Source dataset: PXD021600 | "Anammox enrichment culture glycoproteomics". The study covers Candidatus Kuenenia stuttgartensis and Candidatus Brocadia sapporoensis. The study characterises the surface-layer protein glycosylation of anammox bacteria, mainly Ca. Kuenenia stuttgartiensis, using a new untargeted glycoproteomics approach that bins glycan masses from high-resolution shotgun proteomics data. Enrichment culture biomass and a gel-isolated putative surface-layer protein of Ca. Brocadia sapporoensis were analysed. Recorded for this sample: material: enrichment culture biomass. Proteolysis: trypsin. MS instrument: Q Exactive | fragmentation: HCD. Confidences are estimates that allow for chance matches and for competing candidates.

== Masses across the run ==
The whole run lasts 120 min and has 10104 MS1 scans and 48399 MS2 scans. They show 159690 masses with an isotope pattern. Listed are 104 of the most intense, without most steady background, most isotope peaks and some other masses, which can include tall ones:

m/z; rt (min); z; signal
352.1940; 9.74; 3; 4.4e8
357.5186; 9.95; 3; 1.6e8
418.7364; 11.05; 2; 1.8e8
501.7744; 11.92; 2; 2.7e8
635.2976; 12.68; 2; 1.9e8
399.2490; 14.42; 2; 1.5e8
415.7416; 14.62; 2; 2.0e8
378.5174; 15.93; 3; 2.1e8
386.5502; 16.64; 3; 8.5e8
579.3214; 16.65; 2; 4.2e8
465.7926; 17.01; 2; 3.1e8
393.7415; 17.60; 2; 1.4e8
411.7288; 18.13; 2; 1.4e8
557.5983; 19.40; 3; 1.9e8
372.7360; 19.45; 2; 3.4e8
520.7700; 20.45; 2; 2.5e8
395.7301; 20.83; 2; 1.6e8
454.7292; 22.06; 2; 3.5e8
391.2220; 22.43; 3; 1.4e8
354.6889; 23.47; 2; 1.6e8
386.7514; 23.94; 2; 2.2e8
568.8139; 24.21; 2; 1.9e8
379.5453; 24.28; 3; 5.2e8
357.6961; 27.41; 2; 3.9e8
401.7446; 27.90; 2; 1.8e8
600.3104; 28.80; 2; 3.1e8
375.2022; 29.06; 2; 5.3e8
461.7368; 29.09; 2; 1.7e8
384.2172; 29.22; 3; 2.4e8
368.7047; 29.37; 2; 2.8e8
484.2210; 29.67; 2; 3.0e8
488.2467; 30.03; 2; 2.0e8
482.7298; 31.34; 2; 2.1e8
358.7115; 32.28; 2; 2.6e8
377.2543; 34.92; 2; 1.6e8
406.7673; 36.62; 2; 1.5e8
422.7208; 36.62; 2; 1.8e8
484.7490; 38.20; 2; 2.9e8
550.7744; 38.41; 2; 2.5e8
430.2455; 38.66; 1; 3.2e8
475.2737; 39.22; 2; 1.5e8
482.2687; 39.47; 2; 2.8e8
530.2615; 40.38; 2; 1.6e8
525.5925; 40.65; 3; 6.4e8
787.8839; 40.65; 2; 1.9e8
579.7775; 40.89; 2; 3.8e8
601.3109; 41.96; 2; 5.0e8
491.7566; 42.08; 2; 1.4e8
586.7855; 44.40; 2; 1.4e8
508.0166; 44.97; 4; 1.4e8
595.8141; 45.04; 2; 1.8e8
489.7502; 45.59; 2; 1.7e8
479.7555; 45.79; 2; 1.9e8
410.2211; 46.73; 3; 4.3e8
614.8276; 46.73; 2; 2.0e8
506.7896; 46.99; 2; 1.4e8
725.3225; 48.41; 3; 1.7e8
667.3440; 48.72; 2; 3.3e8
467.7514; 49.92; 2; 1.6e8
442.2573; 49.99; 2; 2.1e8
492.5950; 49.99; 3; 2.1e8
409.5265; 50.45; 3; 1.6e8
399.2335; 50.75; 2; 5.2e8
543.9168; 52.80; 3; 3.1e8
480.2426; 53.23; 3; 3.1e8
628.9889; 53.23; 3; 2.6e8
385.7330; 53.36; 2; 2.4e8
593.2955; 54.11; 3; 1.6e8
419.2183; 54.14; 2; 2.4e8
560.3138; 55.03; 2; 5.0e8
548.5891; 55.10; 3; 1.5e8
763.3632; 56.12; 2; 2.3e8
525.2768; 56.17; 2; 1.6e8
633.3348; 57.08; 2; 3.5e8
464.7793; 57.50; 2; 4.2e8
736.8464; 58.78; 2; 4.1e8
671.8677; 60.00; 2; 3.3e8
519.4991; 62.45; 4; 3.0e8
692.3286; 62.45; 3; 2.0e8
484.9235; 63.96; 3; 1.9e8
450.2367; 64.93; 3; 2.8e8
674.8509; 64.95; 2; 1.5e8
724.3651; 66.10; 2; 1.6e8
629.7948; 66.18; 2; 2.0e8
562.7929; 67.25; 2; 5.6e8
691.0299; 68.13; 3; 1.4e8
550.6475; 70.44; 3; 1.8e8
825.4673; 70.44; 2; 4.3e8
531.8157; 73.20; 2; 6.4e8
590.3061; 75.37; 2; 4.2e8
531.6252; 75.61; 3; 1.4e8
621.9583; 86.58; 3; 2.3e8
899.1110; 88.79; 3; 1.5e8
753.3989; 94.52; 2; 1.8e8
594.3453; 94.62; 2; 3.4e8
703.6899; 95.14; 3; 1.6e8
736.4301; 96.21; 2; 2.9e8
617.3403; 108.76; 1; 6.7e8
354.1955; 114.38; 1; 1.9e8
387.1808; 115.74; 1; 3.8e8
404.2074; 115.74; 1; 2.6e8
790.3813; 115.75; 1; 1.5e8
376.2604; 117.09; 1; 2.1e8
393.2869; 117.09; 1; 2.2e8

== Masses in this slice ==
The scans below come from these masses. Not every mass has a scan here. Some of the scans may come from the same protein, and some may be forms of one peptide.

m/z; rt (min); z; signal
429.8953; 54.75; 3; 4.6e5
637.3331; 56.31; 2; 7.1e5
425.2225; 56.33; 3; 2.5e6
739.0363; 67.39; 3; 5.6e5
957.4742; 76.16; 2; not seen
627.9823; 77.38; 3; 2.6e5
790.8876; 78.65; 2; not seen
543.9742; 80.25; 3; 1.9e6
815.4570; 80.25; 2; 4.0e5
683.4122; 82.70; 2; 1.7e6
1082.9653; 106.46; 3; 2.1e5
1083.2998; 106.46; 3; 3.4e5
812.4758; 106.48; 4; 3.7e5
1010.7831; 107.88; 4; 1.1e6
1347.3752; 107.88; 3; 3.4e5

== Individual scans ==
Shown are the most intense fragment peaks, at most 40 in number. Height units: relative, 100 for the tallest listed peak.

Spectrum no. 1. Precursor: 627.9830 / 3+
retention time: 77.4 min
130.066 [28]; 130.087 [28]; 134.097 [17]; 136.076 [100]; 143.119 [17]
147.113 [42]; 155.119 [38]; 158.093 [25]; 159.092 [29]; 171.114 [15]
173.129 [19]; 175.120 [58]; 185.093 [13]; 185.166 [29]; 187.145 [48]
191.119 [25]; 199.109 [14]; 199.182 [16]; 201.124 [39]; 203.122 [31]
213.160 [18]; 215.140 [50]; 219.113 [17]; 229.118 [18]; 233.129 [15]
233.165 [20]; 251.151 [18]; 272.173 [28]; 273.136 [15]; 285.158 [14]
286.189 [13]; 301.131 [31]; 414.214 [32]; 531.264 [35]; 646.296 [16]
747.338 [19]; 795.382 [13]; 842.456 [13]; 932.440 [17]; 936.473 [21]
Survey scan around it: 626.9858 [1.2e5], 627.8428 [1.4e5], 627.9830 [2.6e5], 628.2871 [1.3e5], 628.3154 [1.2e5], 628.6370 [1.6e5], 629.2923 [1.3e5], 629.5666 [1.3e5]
Explained peaks: 130.09 -> y1-NH3 | 136.08 -> imm(Y) | 147.11 -> y1 | 158.09 -> a2 | 201.12 -> y4-NH3^2 | 285.16 -> b3 | 936.47 -> y8
Best candidate: NAVNLSPYSPEEYASLK
Confidence: tentative, 60%
Also possible: nothing close
From: D-3-phosphoglycerate dehydrogenase (serA, Q1PZY1, Kuenenia stuttgartiensis), if the peptide is right

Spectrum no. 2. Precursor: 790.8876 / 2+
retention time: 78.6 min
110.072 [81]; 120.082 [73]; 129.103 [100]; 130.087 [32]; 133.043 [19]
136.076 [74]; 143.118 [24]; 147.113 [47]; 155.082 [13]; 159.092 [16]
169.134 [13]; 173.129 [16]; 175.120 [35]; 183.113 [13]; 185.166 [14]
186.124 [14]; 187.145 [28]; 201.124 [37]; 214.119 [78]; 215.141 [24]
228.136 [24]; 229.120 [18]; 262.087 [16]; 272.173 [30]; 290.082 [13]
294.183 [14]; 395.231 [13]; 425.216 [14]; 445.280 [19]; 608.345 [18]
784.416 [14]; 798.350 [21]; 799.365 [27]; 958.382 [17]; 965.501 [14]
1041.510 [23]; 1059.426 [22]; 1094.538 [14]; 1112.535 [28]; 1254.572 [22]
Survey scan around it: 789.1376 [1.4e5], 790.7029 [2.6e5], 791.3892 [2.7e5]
Explained peaks: 129.10 -> y1-H2O | 130.09 -> y1-NH3 | 133.04 -> imm(C(cam)) | 136.08 -> imm(Y) | 147.11 -> y1 | 186.12 -> a3 | 214.12 -> b3 | 445.28 -> y4 | 608.35 -> y5 | 965.50 -> y8 | 1094.54 -> y9 | 1254.57 -> y10
Best candidate: GGVIC[Carbamidomethyl]EEDLYNAIK
Confidence: confident, 99%
Also possible: nothing close
From: D-3-phosphoglycerate dehydrogenase (serA, Q1PZY1, Kuenenia stuttgartiensis)

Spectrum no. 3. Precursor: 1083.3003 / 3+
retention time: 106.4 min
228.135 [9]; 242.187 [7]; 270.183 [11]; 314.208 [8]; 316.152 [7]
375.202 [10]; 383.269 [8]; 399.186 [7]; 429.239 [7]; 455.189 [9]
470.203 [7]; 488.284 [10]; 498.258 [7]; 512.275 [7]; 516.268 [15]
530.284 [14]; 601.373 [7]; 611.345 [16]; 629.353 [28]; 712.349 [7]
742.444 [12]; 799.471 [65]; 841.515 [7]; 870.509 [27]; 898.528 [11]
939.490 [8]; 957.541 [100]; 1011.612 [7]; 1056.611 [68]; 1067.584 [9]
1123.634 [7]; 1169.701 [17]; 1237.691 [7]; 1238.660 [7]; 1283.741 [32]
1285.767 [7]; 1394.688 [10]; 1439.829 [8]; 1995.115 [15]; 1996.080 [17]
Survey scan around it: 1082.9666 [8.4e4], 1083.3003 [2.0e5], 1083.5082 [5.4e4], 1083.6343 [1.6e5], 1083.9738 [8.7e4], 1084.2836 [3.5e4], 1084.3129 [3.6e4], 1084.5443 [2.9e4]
Explained peaks: 228.14 -> internal NL | 242.19 -> internal LK | 270.18 -> internal IVG | 314.21 -> b3 | 316.15 -> internal VTD | 375.20 -> y3 | 383.27 -> internal LIVG | 429.24 -> b4 | 488.28 -> y4 | 498.26 -> b5-H2O | 516.27 -> b5 | 601.37 -> y5 | 611.35 -> b6-H2O | 629.35 -> b6 | 742.44 -> b7 | 799.47 -> y7 | 841.52 -> b8 | 870.51 -> y8 | 898.53 -> b9 | 957.54 -> y9 | 1011.61 -> b10 | 1056.61 -> y10 | 1169.70 -> y11 | 1283.74 -> y12 | 1439.83 -> y14
Best candidate: IVTDSLIVGLLKPSLEEGVNLVSAPTLLAER at M+1
Confidence: confident, 99%
Also possible: nothing close
From: D-3-phosphoglycerate dehydrogenase (serA, Q1PZY1, Kuenenia stuttgartiensis)

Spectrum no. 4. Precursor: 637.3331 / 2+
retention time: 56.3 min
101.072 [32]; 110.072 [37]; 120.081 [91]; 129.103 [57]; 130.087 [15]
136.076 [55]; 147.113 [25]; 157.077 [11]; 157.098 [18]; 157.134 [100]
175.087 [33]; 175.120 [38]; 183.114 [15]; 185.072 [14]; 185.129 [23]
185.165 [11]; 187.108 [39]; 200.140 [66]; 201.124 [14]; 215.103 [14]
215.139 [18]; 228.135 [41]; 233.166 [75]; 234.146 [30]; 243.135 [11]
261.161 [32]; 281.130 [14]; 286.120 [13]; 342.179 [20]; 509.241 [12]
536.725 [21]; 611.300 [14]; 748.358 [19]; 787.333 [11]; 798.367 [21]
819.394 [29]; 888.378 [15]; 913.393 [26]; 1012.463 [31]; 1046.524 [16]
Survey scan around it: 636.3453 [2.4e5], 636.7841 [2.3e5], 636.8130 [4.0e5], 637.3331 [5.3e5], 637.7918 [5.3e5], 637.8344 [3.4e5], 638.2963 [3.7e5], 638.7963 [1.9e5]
Explained peaks: 110.07 -> imm(H) | 120.08 -> imm(F) | 175.12 -> y1 | 200.14 -> a2 | 228.14 -> b2 | 342.18 -> b3 | 611.30 -> y5 | 748.36 -> y6 | 819.39 -> y7 | 1046.52 -> y9
Best candidate: NINIAHMTFGR
Confidence: confident, 99%
Also possible: nothing close
From: D-3-phosphoglycerate dehydrogenase (serA, Q1PZY1, Kuenenia stuttgartiensis)

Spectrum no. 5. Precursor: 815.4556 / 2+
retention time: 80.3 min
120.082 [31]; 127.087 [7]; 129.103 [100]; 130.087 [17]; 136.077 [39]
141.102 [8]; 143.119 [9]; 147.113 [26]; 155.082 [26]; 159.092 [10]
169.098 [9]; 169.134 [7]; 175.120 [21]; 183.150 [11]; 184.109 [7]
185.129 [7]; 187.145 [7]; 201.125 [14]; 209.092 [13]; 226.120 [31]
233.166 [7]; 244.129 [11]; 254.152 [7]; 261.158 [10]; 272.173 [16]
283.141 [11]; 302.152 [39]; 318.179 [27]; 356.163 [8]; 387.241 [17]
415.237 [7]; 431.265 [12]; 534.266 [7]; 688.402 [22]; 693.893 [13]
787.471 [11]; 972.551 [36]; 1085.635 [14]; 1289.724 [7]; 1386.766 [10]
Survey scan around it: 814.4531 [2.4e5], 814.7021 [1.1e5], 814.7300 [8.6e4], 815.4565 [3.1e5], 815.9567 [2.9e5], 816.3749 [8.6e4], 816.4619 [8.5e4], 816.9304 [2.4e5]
Explained peaks: 120.08 -> imm(F) | 127.09 -> internal PG-CO | 129.10 -> y1-H2O | 130.09 -> y1-NH3 | 147.11 -> y1 | 155.08 -> internal PG | 201.13 -> internal SL | 226.12 -> b2-H2O | 244.13 -> b2 | 261.16 -> y2 | 302.15 -> internal PGF | 318.18 -> y3 | 415.24 -> internal PGFI | 431.27 -> y4 | 688.40 -> y7 | 693.89 -> y14^2 | 787.47 -> y8 | 972.55 -> y10 | 1085.64 -> y11 | 1289.72 -> y13 | 1386.77 -> y14
Best candidate: DKPGFIGQVGSLLGNK
Confidence: confident, 99%
Also possible: nothing close
From: D-3-phosphoglycerate dehydrogenase (serA, Q1PZY1, Kuenenia stuttgartiensis)

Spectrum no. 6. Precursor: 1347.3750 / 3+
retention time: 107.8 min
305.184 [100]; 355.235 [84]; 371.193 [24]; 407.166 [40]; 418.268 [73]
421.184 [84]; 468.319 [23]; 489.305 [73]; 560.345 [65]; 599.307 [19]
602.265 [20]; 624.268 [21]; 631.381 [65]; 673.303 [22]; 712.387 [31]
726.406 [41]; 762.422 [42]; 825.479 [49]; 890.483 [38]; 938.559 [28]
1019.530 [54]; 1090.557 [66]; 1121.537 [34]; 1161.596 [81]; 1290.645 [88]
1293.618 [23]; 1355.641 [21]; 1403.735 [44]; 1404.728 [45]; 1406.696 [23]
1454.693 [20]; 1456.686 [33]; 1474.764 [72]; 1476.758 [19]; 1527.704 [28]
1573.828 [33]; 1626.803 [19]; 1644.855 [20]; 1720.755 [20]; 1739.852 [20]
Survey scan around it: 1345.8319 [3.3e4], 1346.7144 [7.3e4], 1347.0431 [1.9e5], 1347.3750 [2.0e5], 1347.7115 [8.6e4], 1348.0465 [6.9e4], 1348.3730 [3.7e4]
Explained peaks: 305.18 -> y3 | 355.24 -> b3 | 371.19 -> internal QLE | 418.27 -> y4 | 468.32 -> b4 | 489.31 -> y5 | 560.35 -> y6 | 631.38 -> y7 | 726.41 -> b6 | 762.42 -> y8 | 825.48 -> b7 | 890.48 -> y9 | 938.56 -> b8 | 1019.53 -> y10 | 1090.56 -> y11 | 1161.60 -> y12 | 1290.65 -> y13 | 1403.74 -> y14 | 1404.73 -> y14 iso1 | 1474.76 -> y15 | 1573.83 -> y16 | 1644.86 -> y17 | 1739.85 -> b33^2
Best candidate: LLQLEEVIATPHLGASTEEAQYAVAIEAAEQMAAALTGK at M+2
Confidence: confident, 98%
Also possible: nothing close
From: D-3-phosphoglycerate dehydrogenase (serA, Q1PZY1, Kuenenia stuttgartiensis)

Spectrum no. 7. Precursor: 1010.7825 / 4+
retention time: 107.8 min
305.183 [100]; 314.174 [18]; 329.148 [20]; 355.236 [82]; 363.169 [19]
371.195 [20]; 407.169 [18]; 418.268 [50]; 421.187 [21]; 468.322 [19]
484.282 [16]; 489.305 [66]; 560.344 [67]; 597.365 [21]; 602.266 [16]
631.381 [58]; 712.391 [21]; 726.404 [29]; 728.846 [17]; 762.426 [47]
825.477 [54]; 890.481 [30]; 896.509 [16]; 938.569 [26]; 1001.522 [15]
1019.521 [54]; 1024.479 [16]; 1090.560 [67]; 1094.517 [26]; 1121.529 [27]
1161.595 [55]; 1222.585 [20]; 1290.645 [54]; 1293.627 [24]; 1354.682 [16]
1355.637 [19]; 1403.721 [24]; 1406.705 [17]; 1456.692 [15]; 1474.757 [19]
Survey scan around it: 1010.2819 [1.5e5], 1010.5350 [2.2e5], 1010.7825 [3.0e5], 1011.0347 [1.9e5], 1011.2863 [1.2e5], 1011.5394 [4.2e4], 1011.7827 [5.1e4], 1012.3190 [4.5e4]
Explained peaks: 305.18 -> y3 | 314.17 -> internal AIE | 329.15 -> internal EAQ | 355.24 -> b3 | 363.17 -> internal AQY | 371.20 -> internal QLE | 418.27 -> y4 | 468.32 -> b4 | 484.28 -> internal LQLE | 489.31 -> y5 | 560.34 -> y6 | 597.37 -> b5 | 631.38 -> y7 | 726.40 -> b6 | 762.43 -> y8 | 825.48 -> b7 | 890.48 -> y9 | 938.57 -> b8 | 1001.52 -> y10-H2O | 1019.52 -> y10 | 1090.56 -> y11 | 1161.60 -> y12 | 1290.65 -> y13 | 1403.72 -> y14 | 1474.76 -> y15
Best candidate: LLQLEEVIATPHLGASTEEAQYAVAIEAAEQMAAALTGK at M+2
Confidence: confident, 98%
Also possible: nothing close
From: D-3-phosphoglycerate dehydrogenase (serA, Q1PZY1, Kuenenia stuttgartiensis)

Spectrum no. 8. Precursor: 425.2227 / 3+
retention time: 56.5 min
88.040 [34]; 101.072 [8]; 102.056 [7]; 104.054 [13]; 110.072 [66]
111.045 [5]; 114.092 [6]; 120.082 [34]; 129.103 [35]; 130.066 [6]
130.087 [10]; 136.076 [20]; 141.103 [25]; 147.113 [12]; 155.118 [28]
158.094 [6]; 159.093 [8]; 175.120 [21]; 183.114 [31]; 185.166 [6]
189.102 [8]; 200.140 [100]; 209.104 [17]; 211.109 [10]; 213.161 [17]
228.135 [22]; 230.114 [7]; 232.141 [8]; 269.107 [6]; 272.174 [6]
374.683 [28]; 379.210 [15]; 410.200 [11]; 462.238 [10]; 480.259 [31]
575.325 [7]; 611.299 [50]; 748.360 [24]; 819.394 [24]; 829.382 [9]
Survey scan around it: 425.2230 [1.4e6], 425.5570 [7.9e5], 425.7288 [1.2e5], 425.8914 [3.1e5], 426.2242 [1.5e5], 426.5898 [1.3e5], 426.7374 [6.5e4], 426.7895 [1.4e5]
The same neutral mass as scan 4, at another charge and at about the same time. Recurring here: scan 4's b2, y1, y5, y6 and y7.
Explained peaks: 104.05 -> imm(M) | 110.07 -> imm(H) | 120.08 -> imm(F) | 158.09 -> y1-NH3 | 175.12 -> y1 | 200.14 -> a2 | 209.10 -> internal AH | 211.11 -> b2-NH3 | 228.14 -> b2 | 232.14 -> y2 | 269.11 -> internal HM | 374.68 -> y6^2 | 379.21 -> y3 | 410.20 -> y7^2 | 480.26 -> y4 | 611.30 -> y5 | 748.36 -> y6 | 819.39 -> y7
Best candidate: NINIAHMTFGR
Confidence: confident, 99%
Also possible: nothing close
From: D-3-phosphoglycerate dehydrogenase (serA, Q1PZY1, Kuenenia stuttgartiensis)

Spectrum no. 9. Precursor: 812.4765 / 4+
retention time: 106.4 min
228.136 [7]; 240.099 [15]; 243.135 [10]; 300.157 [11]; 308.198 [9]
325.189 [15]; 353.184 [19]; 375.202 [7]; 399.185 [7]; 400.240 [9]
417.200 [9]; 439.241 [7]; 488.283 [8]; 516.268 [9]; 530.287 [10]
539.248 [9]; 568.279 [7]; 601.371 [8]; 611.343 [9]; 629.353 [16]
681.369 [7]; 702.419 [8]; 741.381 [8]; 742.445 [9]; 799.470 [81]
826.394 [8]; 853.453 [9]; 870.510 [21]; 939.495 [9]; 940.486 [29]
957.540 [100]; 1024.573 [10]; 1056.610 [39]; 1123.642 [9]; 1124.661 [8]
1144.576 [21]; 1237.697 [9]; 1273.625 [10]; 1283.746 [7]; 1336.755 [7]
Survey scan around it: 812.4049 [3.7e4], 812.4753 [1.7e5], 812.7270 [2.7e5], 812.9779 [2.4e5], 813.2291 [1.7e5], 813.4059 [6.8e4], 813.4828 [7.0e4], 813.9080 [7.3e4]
Explained peaks: 228.14 -> internal NL | 243.14 -> internal LE | 375.20 -> y3 | 400.24 -> y7^2 | 417.20 -> internal TDSL | 488.28 -> y4 | 516.27 -> b5 | 601.37 -> y5 | 611.34 -> b6-H2O | 629.35 -> b6 | 702.42 -> y6 | 742.45 -> b7 | 799.47 -> y7 | 870.51 -> y8 | 957.54 -> y9 | 1056.61 -> y10 | 1283.75 -> y12
Best candidate: IVTDSLIVGLLKPSLEEGVNLVSAPTLLAER
Confidence: fairly confident, 90%
Also possible: nothing close
From: D-3-phosphoglycerate dehydrogenase (serA, Q1PZY1, Kuenenia stuttgartiensis)

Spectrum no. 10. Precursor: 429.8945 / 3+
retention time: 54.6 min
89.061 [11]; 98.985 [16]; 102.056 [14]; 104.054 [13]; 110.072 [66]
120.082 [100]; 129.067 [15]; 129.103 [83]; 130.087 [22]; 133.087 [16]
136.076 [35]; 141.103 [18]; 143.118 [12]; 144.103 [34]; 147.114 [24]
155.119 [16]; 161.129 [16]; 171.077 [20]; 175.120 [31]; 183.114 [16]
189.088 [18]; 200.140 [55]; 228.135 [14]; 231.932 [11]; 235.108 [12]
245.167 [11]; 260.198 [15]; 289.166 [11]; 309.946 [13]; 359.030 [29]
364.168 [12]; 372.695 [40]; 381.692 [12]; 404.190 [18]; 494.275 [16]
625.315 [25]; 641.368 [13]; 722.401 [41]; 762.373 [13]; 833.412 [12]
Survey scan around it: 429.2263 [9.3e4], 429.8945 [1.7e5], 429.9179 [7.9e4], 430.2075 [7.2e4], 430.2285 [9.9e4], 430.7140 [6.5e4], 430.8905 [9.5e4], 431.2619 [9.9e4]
Explained peaks: 104.05 -> imm(M) | 110.07 -> imm(H) | 120.08 -> imm(F) | 200.14 -> a2 | 228.14 -> b2 | 381.69 -> y6^2 | 494.28 -> y4 | 625.32 -> y5 | 762.37 -> y6 | 833.41 -> y7
Best candidate: NINIAHMTFGR[Methyl]
Confidence: doubtful, 30%
Also possible: nothing close
From: D-3-phosphoglycerate dehydrogenase (serA, Q1PZY1, Kuenenia stuttgartiensis), if the peptide is right

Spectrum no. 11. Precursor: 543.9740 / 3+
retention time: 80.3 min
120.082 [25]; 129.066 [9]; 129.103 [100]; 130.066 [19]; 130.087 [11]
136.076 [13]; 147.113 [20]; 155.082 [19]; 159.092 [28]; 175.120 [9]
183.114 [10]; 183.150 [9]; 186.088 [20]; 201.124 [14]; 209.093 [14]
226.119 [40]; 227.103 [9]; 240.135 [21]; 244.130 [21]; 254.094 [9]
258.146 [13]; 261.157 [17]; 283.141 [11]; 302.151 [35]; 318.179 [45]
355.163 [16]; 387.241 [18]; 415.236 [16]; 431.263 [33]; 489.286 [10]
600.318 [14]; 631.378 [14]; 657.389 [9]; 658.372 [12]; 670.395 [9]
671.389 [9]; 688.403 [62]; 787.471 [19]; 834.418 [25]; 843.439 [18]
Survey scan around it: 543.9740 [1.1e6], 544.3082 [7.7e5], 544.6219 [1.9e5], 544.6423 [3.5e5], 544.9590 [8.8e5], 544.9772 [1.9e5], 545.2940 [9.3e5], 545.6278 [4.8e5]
Same neutral mass as scan 5, in a different charge state and at about the same time. The peaks in common include that scan's b2, y1, y2, y3, y4, y7 and y8.
Explained peaks: 120.08 -> imm(F) | 129.10 -> y1-H2O | 130.09 -> y1-NH3 | 147.11 -> y1 | 155.08 -> internal PG | 183.11 -> internal SL-H2O | 186.09 -> internal GQ | 201.12 -> internal SL | 226.12 -> b2-H2O | 227.10 -> b2-NH3 | 240.14 -> internal GSL-H2O | 244.13 -> b2 | 258.15 -> internal GSL | 261.16 -> y2 | 302.15 -> internal PGF | 318.18 -> y3 | 415.24 -> internal PGFI | 431.26 -> y4 | 600.32 -> internal PGFIGQ | 631.38 -> y6 | 670.40 -> y7-H2O | 688.40 -> y7 | 787.47 -> y8 | 843.44 -> b8
Best candidate: DKPGFIGQVGSLLGNK
Confidence: confident, 99%
Also possible: nothing close
From: D-3-phosphoglycerate dehydrogenase (serA, Q1PZY1, Kuenenia stuttgartiensis)

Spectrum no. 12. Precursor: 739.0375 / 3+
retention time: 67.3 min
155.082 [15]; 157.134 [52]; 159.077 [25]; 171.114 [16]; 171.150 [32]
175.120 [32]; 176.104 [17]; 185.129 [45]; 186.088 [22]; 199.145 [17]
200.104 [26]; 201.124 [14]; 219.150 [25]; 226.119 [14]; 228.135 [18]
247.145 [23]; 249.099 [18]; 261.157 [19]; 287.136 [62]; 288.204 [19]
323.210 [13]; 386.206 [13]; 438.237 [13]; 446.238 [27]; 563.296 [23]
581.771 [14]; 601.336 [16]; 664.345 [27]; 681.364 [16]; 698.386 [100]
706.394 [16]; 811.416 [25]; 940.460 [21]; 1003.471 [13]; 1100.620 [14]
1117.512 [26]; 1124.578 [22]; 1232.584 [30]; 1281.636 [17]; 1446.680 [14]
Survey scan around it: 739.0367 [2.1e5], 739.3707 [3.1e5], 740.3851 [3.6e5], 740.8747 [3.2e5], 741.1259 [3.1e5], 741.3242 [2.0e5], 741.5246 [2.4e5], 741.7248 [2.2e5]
Explained peaks: 159.08 -> b2 | 200.10 -> internal AGA | 228.14 -> internal VAG | 261.16 -> y2 | 287.14 -> b3 | 323.21 -> internal PPK | 386.21 -> b4 | 438.24 -> internal PPKD | 601.34 -> y5 | 681.36 -> y6-NH3 | 698.39 -> y6 | 1232.58 -> y10 | 1446.68 -> y12
Best candidate: TGQVAGAALDVFEEEPPKDNK
Confidence: fairly confident, 90%
Also possible: nothing close
From: D-3-phosphoglycerate dehydrogenase (serA, Q1PZY1, Kuenenia stuttgartiensis)

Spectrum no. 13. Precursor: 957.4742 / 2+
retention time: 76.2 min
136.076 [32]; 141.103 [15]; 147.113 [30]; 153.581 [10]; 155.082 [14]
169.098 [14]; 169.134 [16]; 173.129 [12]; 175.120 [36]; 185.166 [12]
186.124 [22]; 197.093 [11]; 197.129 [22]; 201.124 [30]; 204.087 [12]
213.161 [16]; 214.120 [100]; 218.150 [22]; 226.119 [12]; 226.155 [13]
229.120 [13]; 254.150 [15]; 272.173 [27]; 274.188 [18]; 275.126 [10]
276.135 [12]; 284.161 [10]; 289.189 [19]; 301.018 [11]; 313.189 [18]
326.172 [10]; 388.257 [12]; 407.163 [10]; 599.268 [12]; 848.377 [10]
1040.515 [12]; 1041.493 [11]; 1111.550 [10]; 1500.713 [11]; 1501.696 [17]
Explained peaks: 147.11 -> y1 | 185.17 -> internal LV-CO | 186.12 -> a2 | 197.09 -> b2-NH3 | 201.12 -> y2-NH3 | 213.16 -> internal LV | 214.12 -> b2 | 218.15 -> y2 | 289.19 -> y3 | 313.19 -> b3 | 388.26 -> y4 | 1040.52 -> y10 | 1111.55 -> y11 | 1500.71 -> y15
Best candidate: VNVTTSSNACDFSSLVAAK
Confidence: confident, 99%
Also possible: nothing close
From: D-3-phosphoglycerate dehydrogenase (serA, Q1PZY1, Kuenenia stuttgartiensis)

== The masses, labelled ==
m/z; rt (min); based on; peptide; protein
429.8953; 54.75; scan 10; NINIAHMTFGR[Methyl] (only a guess); serA, if the peptide is right
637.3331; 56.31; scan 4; NINIAHMTFGR; serA
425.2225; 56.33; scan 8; NINIAHMTFGR; serA
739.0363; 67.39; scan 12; TGQVAGAALDVFEEEPPKDNK; serA
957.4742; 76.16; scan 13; VNVTTSSNACDFSSLVAAK; serA
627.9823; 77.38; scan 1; NAVNLSPYSPEEYASLK (uncertain); serA, if the peptide is right
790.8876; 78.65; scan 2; GGVIC[Carbamidomethyl]EEDLYNAIK; serA
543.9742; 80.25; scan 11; DKPGFIGQVGSLLGNK; serA
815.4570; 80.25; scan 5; DKPGFIGQVGSLLGNK; serA
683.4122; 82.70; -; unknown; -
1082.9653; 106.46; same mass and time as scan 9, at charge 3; IVTDSLIVGLLKPSLEEGVNLVSAPTLLAER; serA
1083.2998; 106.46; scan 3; IVTDSLIVGLLKPSLEEGVNLVSAPTLLAER at M+1; serA
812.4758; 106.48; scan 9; IVTDSLIVGLLKPSLEEGVNLVSAPTLLAER; serA
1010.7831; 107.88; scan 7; LLQLEEVIATPHLGASTEEAQYAVAIEAAEQMAAALTGK at M+2; serA
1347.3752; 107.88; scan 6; LLQLEEVIATPHLGASTEEAQYAVAIEAAEQMAAALTGK at M+2; serA

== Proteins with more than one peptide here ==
- Scans 2, 3, 4, 5, 6, 7, 8, 9, 11, 12 and 13: 7 peptides of D-3-phosphoglycerate dehydrogenase (serA, Q1PZY1, Kuenenia stuttgartiensis). These scans cover residues 241-314, 373-403, 407-425 and 470-496 of its 535 residues. Scans 1 and 10 may belong here too.